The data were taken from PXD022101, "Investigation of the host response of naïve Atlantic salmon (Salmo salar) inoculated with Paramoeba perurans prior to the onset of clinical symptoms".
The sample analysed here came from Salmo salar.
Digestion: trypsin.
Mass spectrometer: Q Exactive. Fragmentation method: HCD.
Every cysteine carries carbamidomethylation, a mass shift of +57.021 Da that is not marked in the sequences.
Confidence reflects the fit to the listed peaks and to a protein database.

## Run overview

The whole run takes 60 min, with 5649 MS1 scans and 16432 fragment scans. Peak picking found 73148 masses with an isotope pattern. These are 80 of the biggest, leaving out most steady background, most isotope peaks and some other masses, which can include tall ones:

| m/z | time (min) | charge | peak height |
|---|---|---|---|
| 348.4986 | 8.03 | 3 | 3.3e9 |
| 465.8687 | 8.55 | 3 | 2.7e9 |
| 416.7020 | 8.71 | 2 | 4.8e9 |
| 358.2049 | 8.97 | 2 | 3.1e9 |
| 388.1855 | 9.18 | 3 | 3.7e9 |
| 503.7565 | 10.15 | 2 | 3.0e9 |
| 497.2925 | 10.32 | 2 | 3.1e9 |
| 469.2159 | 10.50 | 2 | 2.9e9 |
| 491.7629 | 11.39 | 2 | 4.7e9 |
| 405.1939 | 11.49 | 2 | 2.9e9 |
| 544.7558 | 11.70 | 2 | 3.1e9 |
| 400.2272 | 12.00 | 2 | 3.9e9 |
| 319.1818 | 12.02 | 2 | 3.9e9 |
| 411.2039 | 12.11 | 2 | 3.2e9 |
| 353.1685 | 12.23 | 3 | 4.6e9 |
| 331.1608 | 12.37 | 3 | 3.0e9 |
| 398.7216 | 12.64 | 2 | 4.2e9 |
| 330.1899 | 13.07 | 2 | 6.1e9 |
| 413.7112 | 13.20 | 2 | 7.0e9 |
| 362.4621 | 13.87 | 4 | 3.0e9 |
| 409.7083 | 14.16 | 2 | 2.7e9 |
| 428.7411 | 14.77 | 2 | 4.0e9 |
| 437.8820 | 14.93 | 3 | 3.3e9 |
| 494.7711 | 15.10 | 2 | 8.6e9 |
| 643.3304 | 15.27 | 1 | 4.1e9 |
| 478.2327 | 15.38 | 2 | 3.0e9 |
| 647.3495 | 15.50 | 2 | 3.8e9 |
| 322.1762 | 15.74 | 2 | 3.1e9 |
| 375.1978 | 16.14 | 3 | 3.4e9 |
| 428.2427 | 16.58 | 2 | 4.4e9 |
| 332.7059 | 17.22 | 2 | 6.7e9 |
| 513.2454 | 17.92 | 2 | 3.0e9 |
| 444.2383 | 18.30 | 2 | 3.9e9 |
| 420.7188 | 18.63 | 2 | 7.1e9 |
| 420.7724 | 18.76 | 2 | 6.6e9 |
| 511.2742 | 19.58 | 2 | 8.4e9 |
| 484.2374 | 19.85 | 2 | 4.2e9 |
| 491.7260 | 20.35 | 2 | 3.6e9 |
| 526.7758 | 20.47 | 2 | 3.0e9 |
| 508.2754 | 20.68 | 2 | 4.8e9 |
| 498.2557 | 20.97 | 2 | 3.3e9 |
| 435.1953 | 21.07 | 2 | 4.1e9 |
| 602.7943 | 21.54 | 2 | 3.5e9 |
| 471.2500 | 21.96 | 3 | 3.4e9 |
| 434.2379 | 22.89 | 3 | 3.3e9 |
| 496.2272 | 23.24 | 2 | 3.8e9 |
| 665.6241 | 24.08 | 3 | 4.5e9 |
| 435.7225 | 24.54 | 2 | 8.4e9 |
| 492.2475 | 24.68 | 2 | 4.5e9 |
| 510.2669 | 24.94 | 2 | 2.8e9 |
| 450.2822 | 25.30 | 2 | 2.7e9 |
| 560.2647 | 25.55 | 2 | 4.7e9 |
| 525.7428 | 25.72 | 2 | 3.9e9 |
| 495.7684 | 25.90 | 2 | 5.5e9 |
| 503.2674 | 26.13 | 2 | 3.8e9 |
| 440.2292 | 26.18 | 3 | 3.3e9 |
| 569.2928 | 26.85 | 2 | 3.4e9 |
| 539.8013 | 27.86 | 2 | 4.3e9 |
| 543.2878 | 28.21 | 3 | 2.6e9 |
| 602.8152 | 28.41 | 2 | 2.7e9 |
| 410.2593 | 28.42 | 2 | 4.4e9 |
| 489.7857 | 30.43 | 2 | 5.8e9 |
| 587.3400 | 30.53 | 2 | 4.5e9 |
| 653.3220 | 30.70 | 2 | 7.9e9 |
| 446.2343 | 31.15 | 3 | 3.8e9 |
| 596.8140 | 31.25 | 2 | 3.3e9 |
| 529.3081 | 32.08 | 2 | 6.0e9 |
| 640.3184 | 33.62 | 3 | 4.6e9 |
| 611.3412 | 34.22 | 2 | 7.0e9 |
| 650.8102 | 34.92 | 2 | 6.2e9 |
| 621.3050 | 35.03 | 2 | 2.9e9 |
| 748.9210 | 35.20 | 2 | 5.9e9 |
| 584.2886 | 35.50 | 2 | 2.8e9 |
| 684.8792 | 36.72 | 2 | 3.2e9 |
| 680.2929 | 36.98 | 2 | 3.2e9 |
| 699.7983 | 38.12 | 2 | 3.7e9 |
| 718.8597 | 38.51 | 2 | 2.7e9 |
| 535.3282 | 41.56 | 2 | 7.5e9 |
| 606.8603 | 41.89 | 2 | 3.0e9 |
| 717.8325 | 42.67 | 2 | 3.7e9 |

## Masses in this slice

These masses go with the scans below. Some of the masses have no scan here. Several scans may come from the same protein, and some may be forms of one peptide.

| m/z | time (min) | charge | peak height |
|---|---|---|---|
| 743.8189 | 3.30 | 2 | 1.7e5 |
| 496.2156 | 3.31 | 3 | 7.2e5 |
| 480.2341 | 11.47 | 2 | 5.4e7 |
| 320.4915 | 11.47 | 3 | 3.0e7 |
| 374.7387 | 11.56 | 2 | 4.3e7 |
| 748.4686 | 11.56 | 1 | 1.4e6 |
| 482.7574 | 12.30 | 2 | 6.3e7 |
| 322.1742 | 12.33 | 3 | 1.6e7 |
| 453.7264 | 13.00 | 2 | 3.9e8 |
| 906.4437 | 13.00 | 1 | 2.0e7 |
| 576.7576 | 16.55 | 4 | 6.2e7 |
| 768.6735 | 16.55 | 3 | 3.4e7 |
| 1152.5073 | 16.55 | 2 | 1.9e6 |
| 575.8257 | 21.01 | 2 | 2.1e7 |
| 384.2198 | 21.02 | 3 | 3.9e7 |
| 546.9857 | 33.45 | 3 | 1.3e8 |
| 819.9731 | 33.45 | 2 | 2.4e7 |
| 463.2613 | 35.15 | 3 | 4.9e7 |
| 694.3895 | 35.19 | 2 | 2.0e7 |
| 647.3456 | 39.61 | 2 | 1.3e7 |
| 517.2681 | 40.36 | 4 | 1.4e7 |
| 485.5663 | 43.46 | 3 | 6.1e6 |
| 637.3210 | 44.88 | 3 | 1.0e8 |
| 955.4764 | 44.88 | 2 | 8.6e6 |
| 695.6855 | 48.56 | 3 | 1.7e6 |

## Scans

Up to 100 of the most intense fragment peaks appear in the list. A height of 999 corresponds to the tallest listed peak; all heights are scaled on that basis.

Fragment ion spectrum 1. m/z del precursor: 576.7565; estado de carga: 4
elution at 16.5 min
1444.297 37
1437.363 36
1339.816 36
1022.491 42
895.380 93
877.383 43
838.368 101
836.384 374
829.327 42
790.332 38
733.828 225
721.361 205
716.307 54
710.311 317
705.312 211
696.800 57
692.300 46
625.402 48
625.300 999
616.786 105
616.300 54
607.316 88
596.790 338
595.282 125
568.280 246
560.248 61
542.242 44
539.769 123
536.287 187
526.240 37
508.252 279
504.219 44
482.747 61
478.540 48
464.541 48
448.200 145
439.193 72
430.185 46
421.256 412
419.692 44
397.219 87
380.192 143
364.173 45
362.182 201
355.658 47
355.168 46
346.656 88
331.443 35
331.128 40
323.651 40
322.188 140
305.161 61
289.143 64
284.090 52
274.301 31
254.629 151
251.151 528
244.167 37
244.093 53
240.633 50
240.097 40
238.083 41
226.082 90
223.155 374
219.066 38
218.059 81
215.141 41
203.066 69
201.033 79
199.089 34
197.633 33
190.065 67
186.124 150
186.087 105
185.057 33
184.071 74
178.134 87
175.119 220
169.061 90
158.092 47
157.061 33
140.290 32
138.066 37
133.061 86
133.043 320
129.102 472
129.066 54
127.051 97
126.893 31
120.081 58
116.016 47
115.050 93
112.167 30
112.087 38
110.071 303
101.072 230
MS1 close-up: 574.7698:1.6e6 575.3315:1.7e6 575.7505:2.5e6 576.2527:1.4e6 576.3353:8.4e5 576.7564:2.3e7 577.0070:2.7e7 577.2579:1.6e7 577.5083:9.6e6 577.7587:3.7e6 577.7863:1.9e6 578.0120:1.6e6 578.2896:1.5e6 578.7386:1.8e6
Fragment matches:
  101.072 Imm-Q
  110.071 Imm-H
  112.087 Imm-R-NH3
  115.050 internal-GG
  120.081 Imm-F
  133.043 Imm-C(cam)
  158.092 y1-NH3+
  175.119 y1+
  185.057 internal-SD-H2O
  186.087 internal-QG
  186.124 internal-GK
  190.065 internal-GC-CO
  203.066 internal-SD
  218.059 internal-GC
  223.155 a2+
  244.093 internal-DQ
  251.151 b2+
  254.629 b4++
  289.143 b5-H2O++
  305.161 y2-NH3+
  322.188 y2+
  331.128 internal-QSD
  346.656 b6-H2O++
  355.658 b6++
  362.182 b3-H2O+
  380.192 b3+
  419.692 b7++
  421.256 y3+
  439.193 b8-H2O++
  448.200 b8++
  482.747 y8++
  508.252 b4+
  536.287 y4+
  539.769 y10++
  568.280 y11++
  595.282 b5+
  596.790 y12++
  607.316 y5+
  616.300 y13-H2O++
  616.786 y13-NH3++
  625.300 y13++
  692.300 b6-H2O+
  696.800 y14-NH3++
  705.312 y14++
  710.311 b6+
  721.361 y6+
  733.828 y15++
  836.384 y7+
  838.368 b7+
  877.383 b8-H2O+
Assignment: HIEQSDQGCGGGGGKDNADVFR
ID confidence: 0.99
From: Complement C5 isoform X1 (c5, A0A1S3PRG9)

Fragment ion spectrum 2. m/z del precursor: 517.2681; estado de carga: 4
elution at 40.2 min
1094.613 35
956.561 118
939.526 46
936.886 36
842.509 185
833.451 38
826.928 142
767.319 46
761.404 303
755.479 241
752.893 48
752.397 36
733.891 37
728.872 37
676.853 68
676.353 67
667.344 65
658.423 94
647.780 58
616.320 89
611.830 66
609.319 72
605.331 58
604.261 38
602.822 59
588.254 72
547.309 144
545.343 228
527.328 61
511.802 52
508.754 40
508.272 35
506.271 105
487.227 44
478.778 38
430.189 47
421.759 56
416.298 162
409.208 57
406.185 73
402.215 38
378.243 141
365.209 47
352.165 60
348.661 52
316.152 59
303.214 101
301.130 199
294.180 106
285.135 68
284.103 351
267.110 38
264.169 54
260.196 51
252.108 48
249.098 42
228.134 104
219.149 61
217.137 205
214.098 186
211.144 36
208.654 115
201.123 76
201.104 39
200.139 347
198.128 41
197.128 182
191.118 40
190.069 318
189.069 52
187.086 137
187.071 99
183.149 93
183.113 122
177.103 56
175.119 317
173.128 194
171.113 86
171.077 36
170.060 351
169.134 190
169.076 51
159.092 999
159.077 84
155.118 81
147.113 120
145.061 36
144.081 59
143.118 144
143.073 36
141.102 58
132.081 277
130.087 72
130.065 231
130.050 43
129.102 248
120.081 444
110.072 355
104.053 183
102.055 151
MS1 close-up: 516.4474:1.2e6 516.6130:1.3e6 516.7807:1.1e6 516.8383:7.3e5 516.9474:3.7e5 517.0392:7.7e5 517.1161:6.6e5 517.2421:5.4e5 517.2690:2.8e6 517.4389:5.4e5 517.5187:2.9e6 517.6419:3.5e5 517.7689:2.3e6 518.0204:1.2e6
Fragment matches:
  102.055 Imm-E
  104.053 Imm-M
  110.072 Imm-H
  143.118 internal-GL-CO
  159.092 Imm-W
  171.113 internal-GL
  175.119 y1+
  183.149 internal-PL-CO
  189.069 internal-MG
  200.139 y3-NH3++
  208.654 y3++
  211.144 internal-PL
  228.134 internal-NI
  249.098 internal-EH-H2O
  252.108 internal-HN
  264.169 y4-H2O++
  267.110 internal-EH
  284.103 b2-NH3+
  301.130 b2+
  303.214 y2+
  365.209 y9+++
  378.243 y6++
  416.298 y3+
  421.759 y7++
  478.778 y8++
  527.328 y4-H2O+
  545.343 y4+
  547.309 y9++
  602.822 y10-H2O++
  604.261 b10-NH3++
  611.830 y10++
  647.780 b11-NH3++
  658.423 y5+
  667.344 y11-H2O++
  676.353 y11++
  676.853 y11++ iso1
  752.397 y13-H2O++
  752.893 y13-NH3++
  755.479 y6+
  761.404 y13++
  826.928 y14++
  842.509 y7+
  939.526 y8-NH3+
  956.561 y8+
Assignment: WNIMGLEEHNSPLELKR
ID confidence: 0.99
From: Complement C5 isoform X1 (c5, A0A1S3PRG9)

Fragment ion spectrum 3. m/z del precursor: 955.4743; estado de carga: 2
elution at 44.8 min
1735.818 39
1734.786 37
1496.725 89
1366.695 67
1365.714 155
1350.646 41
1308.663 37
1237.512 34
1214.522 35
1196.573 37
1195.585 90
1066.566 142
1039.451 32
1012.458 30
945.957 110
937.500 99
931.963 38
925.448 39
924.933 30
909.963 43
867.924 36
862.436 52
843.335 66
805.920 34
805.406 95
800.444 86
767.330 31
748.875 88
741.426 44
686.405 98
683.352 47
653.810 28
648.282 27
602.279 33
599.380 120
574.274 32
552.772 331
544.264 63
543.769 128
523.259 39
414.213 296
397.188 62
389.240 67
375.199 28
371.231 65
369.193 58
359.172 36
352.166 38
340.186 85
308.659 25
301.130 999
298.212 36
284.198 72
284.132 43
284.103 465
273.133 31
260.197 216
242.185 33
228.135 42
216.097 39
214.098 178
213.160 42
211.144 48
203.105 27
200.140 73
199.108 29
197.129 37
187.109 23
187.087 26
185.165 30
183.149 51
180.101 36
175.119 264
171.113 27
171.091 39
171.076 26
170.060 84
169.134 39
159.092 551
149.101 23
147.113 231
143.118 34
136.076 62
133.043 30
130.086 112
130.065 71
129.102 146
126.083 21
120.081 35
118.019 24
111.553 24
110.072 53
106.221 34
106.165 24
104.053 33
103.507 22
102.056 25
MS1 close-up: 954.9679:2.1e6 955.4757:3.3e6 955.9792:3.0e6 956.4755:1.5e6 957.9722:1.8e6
Against scan 2, the neutral mass is about 156.11 Da lighter. Recurring here: that scan's b2+. Shifted by that mass, divided by the ion's charge: scan 2's y4+ to 389.240 (y3+ here), y6+ to 599.380 (y5+ here), y7+ to 686.405 (y6+ here), y8+ to 800.444 (y7+ here), y13++ to 683.352 (y12++ here).
Fragment matches:
  102.056 Imm-E
  104.053 Imm-M
  110.072 Imm-H
  129.102 y1-H2O+
  130.086 y1-NH3+
  143.118 internal-GL-CO
  147.113 y1+
  159.092 Imm-W
  171.113 internal-GL
  183.149 internal-PL-CO
  200.140 internal-NI-CO
  211.144 internal-PL
  228.135 internal-NI
  242.185 y2-H2O+
  260.197 y2+
  273.133 a2+
  284.103 b2-NH3+
  301.130 b2+
  340.186 internal-PLE
  359.172 internal-NIM
  371.231 y3-H2O+
  389.240 y3+
  397.188 b3-NH3+
  414.213 b3+
  599.380 y5+
  602.279 b5+
  683.352 y12++
  686.405 y6+
  748.875 y13++
  800.444 y7+
  805.406 y14++
  862.436 y15++
  937.500 y8+
  1066.566 y9+
  1195.585 y10+
  1308.663 y11+
  1365.714 y12+
  1496.725 y13+
Assignment: WNIMGLEEHNSPLELK
ID confidence: 0.99
From: Complement C5 isoform X1 (c5, A0A1S3PRG9)

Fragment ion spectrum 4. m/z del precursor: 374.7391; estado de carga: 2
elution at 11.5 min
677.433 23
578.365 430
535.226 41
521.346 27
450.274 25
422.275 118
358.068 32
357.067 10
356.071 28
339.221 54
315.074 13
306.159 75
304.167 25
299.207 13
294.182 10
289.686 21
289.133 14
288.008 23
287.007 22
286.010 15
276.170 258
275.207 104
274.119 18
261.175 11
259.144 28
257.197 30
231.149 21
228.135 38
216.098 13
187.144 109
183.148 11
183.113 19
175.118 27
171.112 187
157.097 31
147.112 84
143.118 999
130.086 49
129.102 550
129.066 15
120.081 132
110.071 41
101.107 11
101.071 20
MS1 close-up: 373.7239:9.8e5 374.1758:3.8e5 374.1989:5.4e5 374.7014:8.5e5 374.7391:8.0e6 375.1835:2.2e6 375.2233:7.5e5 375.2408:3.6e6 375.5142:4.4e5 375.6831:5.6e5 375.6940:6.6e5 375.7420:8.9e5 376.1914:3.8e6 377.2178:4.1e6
Fragment matches:
  101.107 Imm-K
  120.081 Imm-F
  129.102 y1-H2O+
  130.086 y1-NH3+
  143.118 a2+
  147.112 y1+
  157.097 internal-VG
  171.112 b2+
  228.135 b3+
  257.197 y2-H2O+
  261.175 y4++
  275.207 y2+
  276.170 internal-FK
  289.686 y5++
  304.167 internal-GVF
  339.221 y6++
  422.275 y3+
  521.346 y4+
  578.365 y5+
  677.433 y6+
Assignment: AVGVFKK
ID confidence: 0.99
From: Complement C5 isoform X1 (c5, A0A1S3PRG9)

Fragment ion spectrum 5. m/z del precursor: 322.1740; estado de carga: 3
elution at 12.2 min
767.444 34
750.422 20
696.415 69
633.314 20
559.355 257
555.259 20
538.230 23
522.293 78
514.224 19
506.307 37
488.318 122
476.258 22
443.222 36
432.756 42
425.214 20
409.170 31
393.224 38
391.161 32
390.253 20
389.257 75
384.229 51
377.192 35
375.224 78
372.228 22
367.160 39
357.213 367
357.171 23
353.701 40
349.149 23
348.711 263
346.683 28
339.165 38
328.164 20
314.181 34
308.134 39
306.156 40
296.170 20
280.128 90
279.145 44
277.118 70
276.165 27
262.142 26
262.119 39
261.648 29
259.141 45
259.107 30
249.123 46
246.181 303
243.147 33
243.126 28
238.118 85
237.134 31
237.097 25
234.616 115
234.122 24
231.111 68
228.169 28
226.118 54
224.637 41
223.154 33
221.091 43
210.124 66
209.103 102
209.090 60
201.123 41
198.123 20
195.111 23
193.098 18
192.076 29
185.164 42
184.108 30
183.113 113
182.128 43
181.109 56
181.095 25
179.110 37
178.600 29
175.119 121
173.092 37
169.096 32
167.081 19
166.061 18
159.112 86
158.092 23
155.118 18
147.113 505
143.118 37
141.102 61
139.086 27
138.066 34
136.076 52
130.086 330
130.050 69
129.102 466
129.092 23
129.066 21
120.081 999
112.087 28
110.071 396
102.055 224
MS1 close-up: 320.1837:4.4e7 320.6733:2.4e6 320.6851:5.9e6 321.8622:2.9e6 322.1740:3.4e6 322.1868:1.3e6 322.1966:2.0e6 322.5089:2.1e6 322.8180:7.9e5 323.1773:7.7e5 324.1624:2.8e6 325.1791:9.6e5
Fragment matches:
  102.055 Imm-E
  120.081 Imm-F
  129.102 y1-H2O+
  130.086 y1-NH3+
  147.113 y1+
  179.110 y3-H2O++
  226.118 b2-NH3+
  228.169 y2-H2O+
  243.147 b2+
  246.181 y2+
  261.648 y4++
  296.170 b3-H2O+
  314.181 b3+
  357.213 y3-H2O+
  375.224 y3+
  425.214 b4-H2O+
  443.222 b4+
  522.293 y4+
  633.314 y5-H2O+
Assignment: NKAEFEVK
ID confidence: 0.99
From: Complement C5 isoform X1 (c5, A0A1S3PRG9)

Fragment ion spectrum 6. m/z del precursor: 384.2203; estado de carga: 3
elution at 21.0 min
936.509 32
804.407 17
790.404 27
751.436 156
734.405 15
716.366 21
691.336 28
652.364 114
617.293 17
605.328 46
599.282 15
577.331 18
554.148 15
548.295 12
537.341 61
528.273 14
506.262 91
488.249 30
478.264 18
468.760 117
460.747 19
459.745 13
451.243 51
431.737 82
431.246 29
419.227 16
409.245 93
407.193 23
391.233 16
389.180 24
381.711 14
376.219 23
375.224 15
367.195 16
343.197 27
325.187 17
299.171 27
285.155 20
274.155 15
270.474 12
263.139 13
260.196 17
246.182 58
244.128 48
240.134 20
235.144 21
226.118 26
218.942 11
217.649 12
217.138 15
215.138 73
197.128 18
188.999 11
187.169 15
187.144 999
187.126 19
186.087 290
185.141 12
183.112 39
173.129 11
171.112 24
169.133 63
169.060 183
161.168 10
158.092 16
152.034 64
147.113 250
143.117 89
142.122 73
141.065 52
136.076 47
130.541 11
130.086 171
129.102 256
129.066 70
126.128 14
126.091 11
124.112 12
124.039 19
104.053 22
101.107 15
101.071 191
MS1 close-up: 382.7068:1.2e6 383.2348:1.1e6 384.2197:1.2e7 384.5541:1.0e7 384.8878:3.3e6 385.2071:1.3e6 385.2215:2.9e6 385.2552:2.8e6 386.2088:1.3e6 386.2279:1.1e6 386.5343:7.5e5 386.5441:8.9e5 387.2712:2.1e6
Fragment matches:
  101.071 Imm-Q
  101.107 Imm-K
  129.102 y1-H2O+
  130.086 y1-NH3+
  136.076 Imm-Y
  143.117 internal-LG-CO
  147.113 y1+
  158.092 internal-GQ-CO
  171.112 internal-LG
  186.087 internal-GQ
  187.144 a2+
  197.128 b2-H2O+
  215.138 b2+
  235.144 internal-YV-CO
  244.128 internal-DK
  246.182 y2+
  263.139 internal-YV
  285.155 internal-GQV
  299.171 internal-LGQ
  343.197 internal-VDK
  376.219 y6++
  391.233 y3-H2O+
  407.193 internal-DKY
  409.245 y3+
  431.246 y7-H2O++
  431.737 y7-NH3++
  468.760 y8++
  506.262 internal-VDKY
  537.341 y4+
  652.364 y5+
  734.405 y6-NH3+
  751.436 y6+
  936.509 y8+
Assignment: TLGQVDKYVK
ID confidence: 0.99
From: Complement C5 isoform X1 (c5, A0A1S3PRG9)

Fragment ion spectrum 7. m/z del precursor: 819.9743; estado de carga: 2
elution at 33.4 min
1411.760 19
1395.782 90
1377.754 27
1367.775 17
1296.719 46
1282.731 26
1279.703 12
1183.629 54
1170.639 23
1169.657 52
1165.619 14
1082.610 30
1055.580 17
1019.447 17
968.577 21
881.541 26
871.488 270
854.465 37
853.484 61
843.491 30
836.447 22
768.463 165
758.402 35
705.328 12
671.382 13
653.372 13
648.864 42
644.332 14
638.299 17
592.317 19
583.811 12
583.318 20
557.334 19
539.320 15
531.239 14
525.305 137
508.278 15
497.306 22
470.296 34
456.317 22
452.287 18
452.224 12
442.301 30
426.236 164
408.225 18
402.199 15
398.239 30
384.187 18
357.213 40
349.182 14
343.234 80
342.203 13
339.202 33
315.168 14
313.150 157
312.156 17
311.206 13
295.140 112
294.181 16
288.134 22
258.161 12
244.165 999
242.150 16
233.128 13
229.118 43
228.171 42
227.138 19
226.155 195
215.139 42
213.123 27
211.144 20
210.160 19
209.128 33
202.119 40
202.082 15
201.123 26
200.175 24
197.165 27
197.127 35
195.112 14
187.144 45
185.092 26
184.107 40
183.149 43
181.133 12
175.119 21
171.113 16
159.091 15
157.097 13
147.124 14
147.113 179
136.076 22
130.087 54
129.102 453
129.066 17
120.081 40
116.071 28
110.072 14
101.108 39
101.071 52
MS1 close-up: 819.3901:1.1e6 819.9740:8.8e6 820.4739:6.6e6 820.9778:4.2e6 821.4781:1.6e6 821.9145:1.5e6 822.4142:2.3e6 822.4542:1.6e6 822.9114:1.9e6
Fragment matches:
  101.071 Imm-Q
  101.108 a1+
  129.102 y1-H2O+
  130.087 y1-NH3+
  147.113 y1+
  157.097 internal-PS-CO
  185.092 internal-PS
  197.127 internal-VP
  200.175 a2+
  201.123 internal-LS
  202.082 internal-SN
  210.160 b2-H2O+
  211.144 b2-NH3+
  226.155 y2-H2O+
  227.138 y2-NH3+
  228.171 b2+
  229.118 internal-VE
  242.150 internal-QL
  244.165 y2+
  295.140 internal-PSQ-H2O
  313.150 internal-PSQ
  315.168 internal-LSN
  339.202 b3-H2O+
  342.203 internal-VEL
  343.234 y3+
  357.213 b3+
  402.199 internal-LSNS
  426.236 internal-IPSQ
  442.301 a4+
  452.287 b4-H2O+
  456.317 y4+
  470.296 b4+
  525.305 internal-PSQLV
  539.320 b5-H2O+
  557.334 b5+
  583.318 b11-H2O++
  583.811 b11-NH3++
  592.317 b11++
  648.864 b12++
  653.372 b6-H2O+
  671.382 b6+
  758.402 b7+
  768.463 y7+
  843.491 a8+
  853.484 b8-H2O+
  854.465 b8-NH3+
  871.488 b8+
  881.541 y8+
  968.577 y9+
  1055.580 b10+
  1082.610 y10+
  1165.619 b11-H2O+
  1169.657 y11+
  1183.629 b11+
  1279.703 b12-NH3+
  1282.731 y12+
  1296.719 b12+
  1377.754 b13-H2O+
  1395.782 b13+
  1411.760 y13+
Assignment: KVELSNSIPSQLVPK
ID confidence: 0.99
From: Complement C5 isoform X1 (c5, A0A1S3PRG9)

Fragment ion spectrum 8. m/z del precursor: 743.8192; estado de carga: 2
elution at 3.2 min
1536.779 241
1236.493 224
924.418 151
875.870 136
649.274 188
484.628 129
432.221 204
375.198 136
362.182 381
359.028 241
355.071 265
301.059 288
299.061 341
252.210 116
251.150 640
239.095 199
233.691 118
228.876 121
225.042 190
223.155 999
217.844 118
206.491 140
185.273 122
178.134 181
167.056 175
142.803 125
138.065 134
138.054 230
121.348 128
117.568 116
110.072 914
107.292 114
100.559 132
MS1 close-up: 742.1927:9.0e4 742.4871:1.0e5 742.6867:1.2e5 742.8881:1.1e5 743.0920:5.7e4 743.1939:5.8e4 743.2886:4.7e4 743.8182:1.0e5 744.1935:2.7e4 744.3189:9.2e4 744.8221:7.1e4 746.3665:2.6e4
Fragment matches:
  110.072 Imm-H
  223.155 a2+
  251.150 b2+
  362.182 b3-H2O+
  375.198 y5+
  432.221 y6+
  649.274 y8+
  1236.493 y13+
Assignment: HIEQSDQGCGGGGGK
ID confidence: 0.90
From: Complement C5 isoform X1 (c5, A0A1S3PRG9)

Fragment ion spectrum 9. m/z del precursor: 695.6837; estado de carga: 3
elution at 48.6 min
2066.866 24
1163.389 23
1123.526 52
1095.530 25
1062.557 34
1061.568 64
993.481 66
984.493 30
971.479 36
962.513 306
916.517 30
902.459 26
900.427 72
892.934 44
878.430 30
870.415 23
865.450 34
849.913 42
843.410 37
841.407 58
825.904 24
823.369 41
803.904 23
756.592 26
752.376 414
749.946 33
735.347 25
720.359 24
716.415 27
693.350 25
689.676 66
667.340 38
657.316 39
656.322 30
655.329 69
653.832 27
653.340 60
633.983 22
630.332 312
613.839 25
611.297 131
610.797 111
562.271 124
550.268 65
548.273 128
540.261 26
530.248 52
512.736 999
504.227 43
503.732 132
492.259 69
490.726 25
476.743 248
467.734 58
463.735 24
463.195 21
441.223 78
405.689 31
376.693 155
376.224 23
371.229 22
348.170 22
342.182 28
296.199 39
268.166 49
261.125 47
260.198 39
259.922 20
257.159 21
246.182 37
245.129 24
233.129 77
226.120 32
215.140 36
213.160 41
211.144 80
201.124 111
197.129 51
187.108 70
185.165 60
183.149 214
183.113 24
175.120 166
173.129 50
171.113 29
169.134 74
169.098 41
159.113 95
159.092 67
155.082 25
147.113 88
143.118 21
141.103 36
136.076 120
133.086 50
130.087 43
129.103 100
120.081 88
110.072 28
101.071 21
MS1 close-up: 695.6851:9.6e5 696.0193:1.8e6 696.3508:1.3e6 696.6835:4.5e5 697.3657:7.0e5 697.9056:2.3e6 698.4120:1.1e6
Fragment matches:
  101.071 Imm-Q
  136.076 Imm-Y
  159.113 a2+
  169.098 b2-H2O+
  175.120 y1+
  187.108 b2+
  257.159 y2-NH3+
  268.166 b3-H2O+
  376.693 y6++
  492.259 y4+
  655.329 y5+
  657.316 y11++
  689.676 p-H2O+++
  735.347 y6-NH3+
  752.376 y6+
  841.407 y15-NH3++
  849.913 y15++
  865.450 y7+
  900.427 y16++
  962.513 y8+
  984.493 y18-H2O++
  993.481 y18++
  1061.568 y9+
  1095.530 a11+
  1123.526 b11+
Assignment: VSVTQAVSVDVPLPYSMVR and a calcium ion in place of two protons (+37.947 Da), position not fixed by the fragments
ID confidence: 0.90
From: Complement C5 isoform X1 (c5, A0A1S3PRG9)

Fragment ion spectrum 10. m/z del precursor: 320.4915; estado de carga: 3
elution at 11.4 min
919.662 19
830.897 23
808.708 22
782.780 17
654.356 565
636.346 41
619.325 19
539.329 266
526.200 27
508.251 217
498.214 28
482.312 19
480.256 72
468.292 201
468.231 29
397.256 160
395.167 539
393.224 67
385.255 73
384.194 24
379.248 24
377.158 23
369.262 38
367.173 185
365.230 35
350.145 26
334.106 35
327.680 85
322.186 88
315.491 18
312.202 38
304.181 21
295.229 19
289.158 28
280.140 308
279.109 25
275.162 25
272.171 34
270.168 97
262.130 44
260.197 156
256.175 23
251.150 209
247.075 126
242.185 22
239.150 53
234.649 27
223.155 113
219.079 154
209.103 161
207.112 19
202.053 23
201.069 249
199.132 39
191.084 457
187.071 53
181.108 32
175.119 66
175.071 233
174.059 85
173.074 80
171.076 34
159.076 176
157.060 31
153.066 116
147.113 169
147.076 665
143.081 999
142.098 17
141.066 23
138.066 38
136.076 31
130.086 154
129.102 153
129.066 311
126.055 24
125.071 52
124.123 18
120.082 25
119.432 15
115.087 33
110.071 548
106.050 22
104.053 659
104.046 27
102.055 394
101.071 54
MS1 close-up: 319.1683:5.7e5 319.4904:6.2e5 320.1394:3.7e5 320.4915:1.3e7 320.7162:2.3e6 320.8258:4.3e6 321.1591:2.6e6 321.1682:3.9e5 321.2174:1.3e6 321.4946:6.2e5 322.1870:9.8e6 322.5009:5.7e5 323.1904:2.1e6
Fragment matches:
  104.053 Imm-M
  110.071 Imm-H
  129.102 y1-H2O+
  130.086 y1-NH3+
  147.076 a2+
  147.113 y1+
  157.060 b2-H2O+
  175.071 b2+
  199.132 y3++
  234.649 y4++
  242.185 y2-H2O+
  260.197 y2+
  270.168 y5++
  280.140 internal-AAH
  322.186 internal-AHI
  327.680 y6++
  334.106 internal-SMD
  379.248 y3-H2O+
  384.194 y7-H2O++
  393.224 internal-AAHI
  395.167 internal-DAAH
  397.256 y3+
  468.292 y4+
  539.329 y5+
  636.346 y6-H2O+
  654.356 y6+
Assignment: SSMDAAHIK
ID confidence: 0.99
From: Complement C5 isoform X1 (c5, A0A1S3PRG9)

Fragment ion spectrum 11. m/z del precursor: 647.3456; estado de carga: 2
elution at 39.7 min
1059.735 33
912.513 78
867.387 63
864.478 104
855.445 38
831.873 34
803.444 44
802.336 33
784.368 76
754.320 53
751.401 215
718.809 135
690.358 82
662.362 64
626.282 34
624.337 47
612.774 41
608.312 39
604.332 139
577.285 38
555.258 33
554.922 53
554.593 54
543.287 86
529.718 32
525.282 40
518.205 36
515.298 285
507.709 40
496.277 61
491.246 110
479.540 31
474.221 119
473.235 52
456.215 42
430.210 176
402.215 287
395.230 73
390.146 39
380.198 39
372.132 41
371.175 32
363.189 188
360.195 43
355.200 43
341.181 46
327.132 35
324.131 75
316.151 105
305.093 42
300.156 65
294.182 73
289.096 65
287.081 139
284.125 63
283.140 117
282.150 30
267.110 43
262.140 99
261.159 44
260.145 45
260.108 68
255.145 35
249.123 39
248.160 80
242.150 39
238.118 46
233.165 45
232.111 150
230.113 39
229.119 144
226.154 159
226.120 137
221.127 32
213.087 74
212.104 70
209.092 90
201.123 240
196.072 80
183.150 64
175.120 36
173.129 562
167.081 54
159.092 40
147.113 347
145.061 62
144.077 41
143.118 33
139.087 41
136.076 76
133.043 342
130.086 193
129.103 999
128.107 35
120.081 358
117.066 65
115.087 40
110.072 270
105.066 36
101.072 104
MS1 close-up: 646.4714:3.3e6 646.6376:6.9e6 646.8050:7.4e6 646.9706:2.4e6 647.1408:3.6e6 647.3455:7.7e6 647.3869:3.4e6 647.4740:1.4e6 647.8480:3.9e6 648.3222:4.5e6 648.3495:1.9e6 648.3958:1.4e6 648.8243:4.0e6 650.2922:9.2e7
Fragment matches:
  101.072 Imm-Q
  120.081 Imm-F
  129.103 y1-H2O+
  130.086 y1-NH3+
  147.113 y1+
  209.092 b2-NH3+
  226.120 b2+
  255.145 a3+
  262.140 y2+
  283.140 b3+
  363.189 y3+
  402.215 a4+
  430.210 b4+
  473.235 y4-H2O+
  474.221 y4-NH3+
  491.246 y4+
  515.298 a5+
  525.282 b5-H2O+
  543.287 b5+
  604.332 y5+
  662.362 a6+
  690.358 b6+
  751.401 y6+
  803.444 b7+
  864.478 y7+
Assignment: KN[-17.0265]GFLFIQTDK
ID confidence: 0.70
Not ruled out: another sequence or form (prob. 0.30)
From: Complement C5 isoform X1 (c5, A0A1S3PRG9), if the peptide is right

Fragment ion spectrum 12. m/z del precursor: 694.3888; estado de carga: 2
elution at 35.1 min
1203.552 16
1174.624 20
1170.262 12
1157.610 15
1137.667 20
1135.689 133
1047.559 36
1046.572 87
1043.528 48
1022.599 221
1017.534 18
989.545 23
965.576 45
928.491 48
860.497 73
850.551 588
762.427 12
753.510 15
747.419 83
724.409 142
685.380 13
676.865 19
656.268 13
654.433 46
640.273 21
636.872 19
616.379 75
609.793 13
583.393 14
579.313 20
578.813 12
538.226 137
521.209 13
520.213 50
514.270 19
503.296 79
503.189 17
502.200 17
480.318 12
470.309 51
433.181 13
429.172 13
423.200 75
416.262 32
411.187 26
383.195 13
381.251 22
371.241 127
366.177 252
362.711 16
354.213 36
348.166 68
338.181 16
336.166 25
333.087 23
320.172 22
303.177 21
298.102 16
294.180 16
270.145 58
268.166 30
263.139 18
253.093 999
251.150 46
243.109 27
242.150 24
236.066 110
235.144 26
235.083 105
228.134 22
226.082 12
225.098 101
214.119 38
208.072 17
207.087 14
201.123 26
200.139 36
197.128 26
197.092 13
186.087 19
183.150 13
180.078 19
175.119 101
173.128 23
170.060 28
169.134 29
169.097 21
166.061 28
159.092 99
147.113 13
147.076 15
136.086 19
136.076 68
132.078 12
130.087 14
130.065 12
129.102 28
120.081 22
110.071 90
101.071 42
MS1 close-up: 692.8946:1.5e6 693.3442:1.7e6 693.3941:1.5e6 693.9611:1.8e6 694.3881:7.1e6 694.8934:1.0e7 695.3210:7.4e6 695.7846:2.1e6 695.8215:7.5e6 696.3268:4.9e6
Fragment matches:
  110.071 Imm-H
  169.134 internal-PV-CO
  175.119 y1+
  197.128 internal-PV
  225.098 a2+
  235.083 b2-H2O+
  251.150 internal-HL
  253.093 b2+
  268.166 internal-PVA
  338.181 a3+
  348.166 b3-H2O+
  354.213 y3-NH3+
  366.177 b3+
  371.241 y3+
  381.251 internal-PVAL
  383.195 internal-LGDP
  423.200 b4+
  470.309 y4+
  480.318 internal-PVALV
  503.296 y10-NH3++
  520.213 b5-H2O+
  538.226 b5+
  583.393 y5+
  636.872 y12++
  654.433 y6+
  685.380 p-H2O++
  850.551 y8+
  965.576 y9+
  1017.534 b10+
  1022.599 y10+
  1135.689 y11+
Assignment: DHLGDPVALVPVR
ID confidence: 0.99
From: Complement C5 isoform X1 (c5, A0A1S3PRG9)
Another precursor seems to contribute: VNQGELMLSLQR, charge 2, m/z 694.37; its peaks: b2+ 214.119, y2+ 303.177, y3+ 416.262, y5+ 616.379, y6+ 747.419, y7+ 860.497, y8+ 989.545, y9+ 1046.572, y10+ 1174.624

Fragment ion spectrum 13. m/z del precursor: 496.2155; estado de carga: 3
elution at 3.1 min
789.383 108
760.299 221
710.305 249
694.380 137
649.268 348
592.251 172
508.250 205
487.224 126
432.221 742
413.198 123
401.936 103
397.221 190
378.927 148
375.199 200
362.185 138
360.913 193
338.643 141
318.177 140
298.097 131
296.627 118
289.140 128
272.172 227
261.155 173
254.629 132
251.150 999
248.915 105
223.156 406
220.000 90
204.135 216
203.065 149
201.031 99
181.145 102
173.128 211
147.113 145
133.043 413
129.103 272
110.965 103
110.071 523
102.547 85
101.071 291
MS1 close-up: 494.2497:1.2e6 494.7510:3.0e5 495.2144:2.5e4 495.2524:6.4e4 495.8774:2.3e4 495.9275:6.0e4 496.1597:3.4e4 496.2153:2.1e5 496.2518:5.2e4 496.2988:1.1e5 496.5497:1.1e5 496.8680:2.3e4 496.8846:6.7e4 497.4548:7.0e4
The same neutral mass as scan 8, at another charge and at about the same time. Recurring here: scan 8's b2+, y5+, y6+ and y8+.
Fragment matches:
  101.071 Imm-Q
  110.071 Imm-H
  129.103 y1-H2O+
  133.043 Imm-C(cam)
  147.113 y1+
  203.065 internal-SD
  204.135 y2+
  223.156 a2+
  251.150 b2+
  254.629 b4++
  261.155 y3+
  289.140 b5-H2O++
  296.627 y7++
  318.177 y4+
  362.185 b3-H2O+
  375.199 y5+
  432.221 y6+
  508.250 b4+
  592.251 y7+
  649.268 y8+
  710.305 b6+
  760.299 y9-NH3+
Assignment: HIEQSDQGCGGGGGK
ID confidence: 0.99
From: Complement C5 isoform X1 (c5, A0A1S3PRG9)

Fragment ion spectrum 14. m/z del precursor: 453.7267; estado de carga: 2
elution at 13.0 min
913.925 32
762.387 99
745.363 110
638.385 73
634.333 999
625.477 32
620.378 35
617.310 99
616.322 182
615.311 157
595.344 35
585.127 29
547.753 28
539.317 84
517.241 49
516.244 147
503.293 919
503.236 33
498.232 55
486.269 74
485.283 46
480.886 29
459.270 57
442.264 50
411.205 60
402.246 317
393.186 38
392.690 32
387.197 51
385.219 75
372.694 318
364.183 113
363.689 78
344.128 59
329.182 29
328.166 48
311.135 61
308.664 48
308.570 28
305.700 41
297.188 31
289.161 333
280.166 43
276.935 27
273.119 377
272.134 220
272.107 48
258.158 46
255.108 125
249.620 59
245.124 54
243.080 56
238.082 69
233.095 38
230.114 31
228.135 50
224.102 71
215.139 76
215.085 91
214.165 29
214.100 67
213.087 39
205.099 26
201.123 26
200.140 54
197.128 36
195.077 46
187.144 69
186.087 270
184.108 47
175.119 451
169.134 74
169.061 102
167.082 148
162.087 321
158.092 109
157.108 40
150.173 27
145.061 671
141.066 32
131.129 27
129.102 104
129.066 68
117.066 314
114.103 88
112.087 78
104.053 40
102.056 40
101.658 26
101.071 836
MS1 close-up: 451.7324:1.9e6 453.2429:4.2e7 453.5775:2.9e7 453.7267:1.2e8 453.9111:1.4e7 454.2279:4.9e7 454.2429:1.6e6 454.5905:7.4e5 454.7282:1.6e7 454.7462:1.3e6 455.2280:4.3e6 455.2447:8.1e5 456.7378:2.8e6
Fragment matches:
  101.071 Imm-Q
  104.053 Imm-M
  112.087 Imm-R-NH3
  117.066 a2+
  145.061 b2+
  157.108 y1-H2O+
  158.092 y1-NH3+
  175.119 y1+
  186.087 internal-GQ
  187.144 internal-TL-CO
  197.128 internal-TL-H2O
  200.140 internal-LN-CO
  205.099 internal-MT-CO
  215.085 internal-MT-H2O
  215.139 internal-TL
  228.135 internal-LN
  233.095 internal-MT
  245.124 a3+
  255.108 b3-H2O+
  272.134 y2-NH3+
  273.119 b3+
  289.161 y2+
  308.664 y5-H2O++
  329.182 internal-TLN
  372.694 y6-H2O++
  385.219 y3-NH3+
  402.246 y3+
  485.283 y4-H2O+
  486.269 y4-NH3+
  503.293 y4+
  616.322 y5-H2O+
  617.310 y5-NH3+
  634.333 y5+
  745.363 y6-NH3+
  762.387 y6+
Assignment: SGQMTLNR
ID confidence: 0.99
From: Complement C5 isoform X1 (c5, A0A1S3PRG9)

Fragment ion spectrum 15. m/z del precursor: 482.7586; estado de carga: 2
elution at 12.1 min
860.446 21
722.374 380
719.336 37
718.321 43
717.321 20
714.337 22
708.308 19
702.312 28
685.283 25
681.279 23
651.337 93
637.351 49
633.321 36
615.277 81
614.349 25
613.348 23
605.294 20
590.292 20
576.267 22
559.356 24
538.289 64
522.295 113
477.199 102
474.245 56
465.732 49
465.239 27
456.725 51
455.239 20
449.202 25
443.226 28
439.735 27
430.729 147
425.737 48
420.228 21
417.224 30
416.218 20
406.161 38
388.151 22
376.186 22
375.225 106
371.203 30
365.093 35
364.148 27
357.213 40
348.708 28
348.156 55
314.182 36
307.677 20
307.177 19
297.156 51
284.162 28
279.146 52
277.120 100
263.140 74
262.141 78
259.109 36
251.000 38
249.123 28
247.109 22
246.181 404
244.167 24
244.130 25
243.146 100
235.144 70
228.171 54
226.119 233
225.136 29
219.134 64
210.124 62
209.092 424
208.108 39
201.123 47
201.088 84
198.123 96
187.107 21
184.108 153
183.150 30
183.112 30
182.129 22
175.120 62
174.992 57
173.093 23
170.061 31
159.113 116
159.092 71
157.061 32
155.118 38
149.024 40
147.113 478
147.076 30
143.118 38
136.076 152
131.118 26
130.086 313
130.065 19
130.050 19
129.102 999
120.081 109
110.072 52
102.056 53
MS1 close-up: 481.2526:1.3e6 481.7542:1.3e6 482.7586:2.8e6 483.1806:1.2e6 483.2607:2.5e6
Same neutral mass as scan 5, in a different charge state and at about the same time. Shared peaks include that scan's b2+, b3+, b4+, y1+, y2+, y3+ and y4+.
Fragment matches:
  102.056 Imm-E
  120.081 Imm-F
  129.102 y1-H2O+
  130.086 y1-NH3+
  147.113 y1+
  225.136 b2-H2O+
  226.119 b2-NH3+
  228.171 y2-H2O+
  243.146 b2+
  246.181 y2+
  297.156 b3-NH3+
  314.182 b3+
  348.156 internal-AEF
  357.213 y3-H2O+
  375.225 y3+
  376.186 internal-FEV
  388.151 internal-EFE-H2O
  406.161 internal-EFE
  417.224 y7-NH3++
  425.737 y7++
  443.226 b4+
  474.245 p-NH3++
  477.199 internal-AEFE
  522.295 y4+
  590.292 b5+
  633.321 y5-H2O+
  651.337 y5+
  702.312 b6-NH3+
  719.336 b6+
  722.374 y6+
Assignment: NKAEFEVK
ID confidence: 0.99
From: Complement C5 isoform X1 (c5, A0A1S3PRG9)

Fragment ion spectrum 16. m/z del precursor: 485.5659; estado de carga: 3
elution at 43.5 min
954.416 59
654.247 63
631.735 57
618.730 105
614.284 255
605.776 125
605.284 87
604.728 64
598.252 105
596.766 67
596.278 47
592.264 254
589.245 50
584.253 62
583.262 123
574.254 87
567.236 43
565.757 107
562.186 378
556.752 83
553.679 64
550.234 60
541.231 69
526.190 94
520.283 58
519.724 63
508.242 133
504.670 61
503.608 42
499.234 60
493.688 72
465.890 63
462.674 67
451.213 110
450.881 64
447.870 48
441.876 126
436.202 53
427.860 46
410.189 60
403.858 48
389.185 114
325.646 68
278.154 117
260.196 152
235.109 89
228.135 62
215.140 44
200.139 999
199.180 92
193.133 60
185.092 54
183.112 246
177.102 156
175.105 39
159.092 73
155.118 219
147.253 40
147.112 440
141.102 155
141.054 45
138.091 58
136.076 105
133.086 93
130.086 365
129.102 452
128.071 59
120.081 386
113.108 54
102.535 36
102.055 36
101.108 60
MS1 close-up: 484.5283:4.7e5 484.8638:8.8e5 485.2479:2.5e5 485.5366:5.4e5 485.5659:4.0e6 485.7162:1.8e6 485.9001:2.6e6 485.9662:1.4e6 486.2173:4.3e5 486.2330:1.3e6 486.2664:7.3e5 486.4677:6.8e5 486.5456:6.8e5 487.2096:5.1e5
Fragment matches:
  101.108 Imm-K
  129.102 y1-H2O+
  130.086 y1-NH3+
  147.112 y1+
  159.092 Imm-W
  200.139 a2+
  228.135 b2+
  260.196 y2+
  389.185 internal-TTW
  499.234 y8-H2O++
  508.242 y8++
  556.752 y9-H2O++
  565.757 y9++
  605.284 y10-H2O++
  605.776 y10-NH3++
  614.284 y10++
Assignment: NLPDSLTTWEIK with a calcium ion in place of two protons (+37.947 Da) (unlocalised)
ID confidence: 0.40
Not ruled out: another sequence or form (prob. 0.60)
From: Complement C5 isoform X1 (c5, A0A1S3PRG9), if the peptide is right

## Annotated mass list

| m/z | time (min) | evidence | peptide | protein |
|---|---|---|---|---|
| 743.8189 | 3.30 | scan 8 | HIEQSDQGCGGGGGK | Complement C5 isoform X1 (A0A1S3PRG9) |
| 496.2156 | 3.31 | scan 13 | HIEQSDQGCGGGGGK | Complement C5 isoform X1 (A0A1S3PRG9) |
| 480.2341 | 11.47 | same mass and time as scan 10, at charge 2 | SSMDAAHIK | Complement C5 isoform X1 (A0A1S3PRG9) |
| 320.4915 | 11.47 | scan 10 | SSMDAAHIK | Complement C5 isoform X1 (A0A1S3PRG9) |
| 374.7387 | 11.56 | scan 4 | AVGVFKK | Complement C5 isoform X1 (A0A1S3PRG9) |
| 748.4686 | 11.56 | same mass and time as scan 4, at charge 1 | AVGVFKK | Complement C5 isoform X1 (A0A1S3PRG9) |
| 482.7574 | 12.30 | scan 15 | NKAEFEVK | Complement C5 isoform X1 (A0A1S3PRG9) |
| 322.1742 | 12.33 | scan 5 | NKAEFEVK | Complement C5 isoform X1 (A0A1S3PRG9) |
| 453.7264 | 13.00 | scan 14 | SGQMTLNR | Complement C5 isoform X1 (A0A1S3PRG9) |
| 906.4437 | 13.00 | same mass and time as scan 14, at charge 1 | SGQMTLNR | Complement C5 isoform X1 (A0A1S3PRG9) |
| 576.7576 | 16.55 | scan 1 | HIEQSDQGCGGGGGKDNADVFR | Complement C5 isoform X1 (A0A1S3PRG9) |
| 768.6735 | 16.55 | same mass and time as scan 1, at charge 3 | HIEQSDQGCGGGGGKDNADVFR | Complement C5 isoform X1 (A0A1S3PRG9) |
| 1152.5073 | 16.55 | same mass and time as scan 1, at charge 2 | HIEQSDQGCGGGGGKDNADVFR | Complement C5 isoform X1 (A0A1S3PRG9) |
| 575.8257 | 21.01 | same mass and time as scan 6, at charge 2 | TLGQVDKYVK | Complement C5 isoform X1 (A0A1S3PRG9) |
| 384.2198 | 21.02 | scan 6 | TLGQVDKYVK | Complement C5 isoform X1 (A0A1S3PRG9) |
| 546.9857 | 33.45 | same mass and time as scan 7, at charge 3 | KVELSNSIPSQLVPK | Complement C5 isoform X1 (A0A1S3PRG9) |
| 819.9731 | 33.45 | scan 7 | KVELSNSIPSQLVPK | Complement C5 isoform X1 (A0A1S3PRG9) |
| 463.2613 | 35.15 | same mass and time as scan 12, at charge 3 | DHLGDPVALVPVR | Complement C5 isoform X1 (A0A1S3PRG9) |
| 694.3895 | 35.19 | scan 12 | DHLGDPVALVPVR | Complement C5 isoform X1 (A0A1S3PRG9) |
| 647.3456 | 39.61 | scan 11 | KN[-17.0265]GFLFIQTDK (uncertain) | Complement C5 isoform X1 (A0A1S3PRG9), if the peptide is right |
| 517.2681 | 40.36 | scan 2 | WNIMGLEEHNSPLELKR | Complement C5 isoform X1 (A0A1S3PRG9) |
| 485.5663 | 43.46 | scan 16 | NLPDSLTTWEIK with a calcium ion in place of two protons (+37.947 Da) (unlocalised) (only a guess) | Complement C5 isoform X1 (A0A1S3PRG9), if the peptide is right |
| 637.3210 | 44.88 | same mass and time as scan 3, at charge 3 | WNIMGLEEHNSPLELK | Complement C5 isoform X1 (A0A1S3PRG9) |
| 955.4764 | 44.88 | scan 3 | WNIMGLEEHNSPLELK | Complement C5 isoform X1 (A0A1S3PRG9) |
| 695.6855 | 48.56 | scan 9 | VSVTQAVSVDVPLPYSMVR with a calcium ion in place of two protons (+37.947 Da) (unlocalised) | Complement C5 isoform X1 (A0A1S3PRG9) |

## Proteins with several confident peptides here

- Scans 1, 2, 3, 4, 5, 6, 7, 8, 9, 10, 12, 13, 14 and 15: 12 peptides of Complement C5 isoform X1 (c5, A0A1S3PRG9). These scans cover residues 58-66, 213-220, 375-387, 630-651, 789-796, 809-815, 829-847, 971-985, 1046-1062 and 1101-1110 of its 1692 residues. Scans 11 and 16 may belong here too.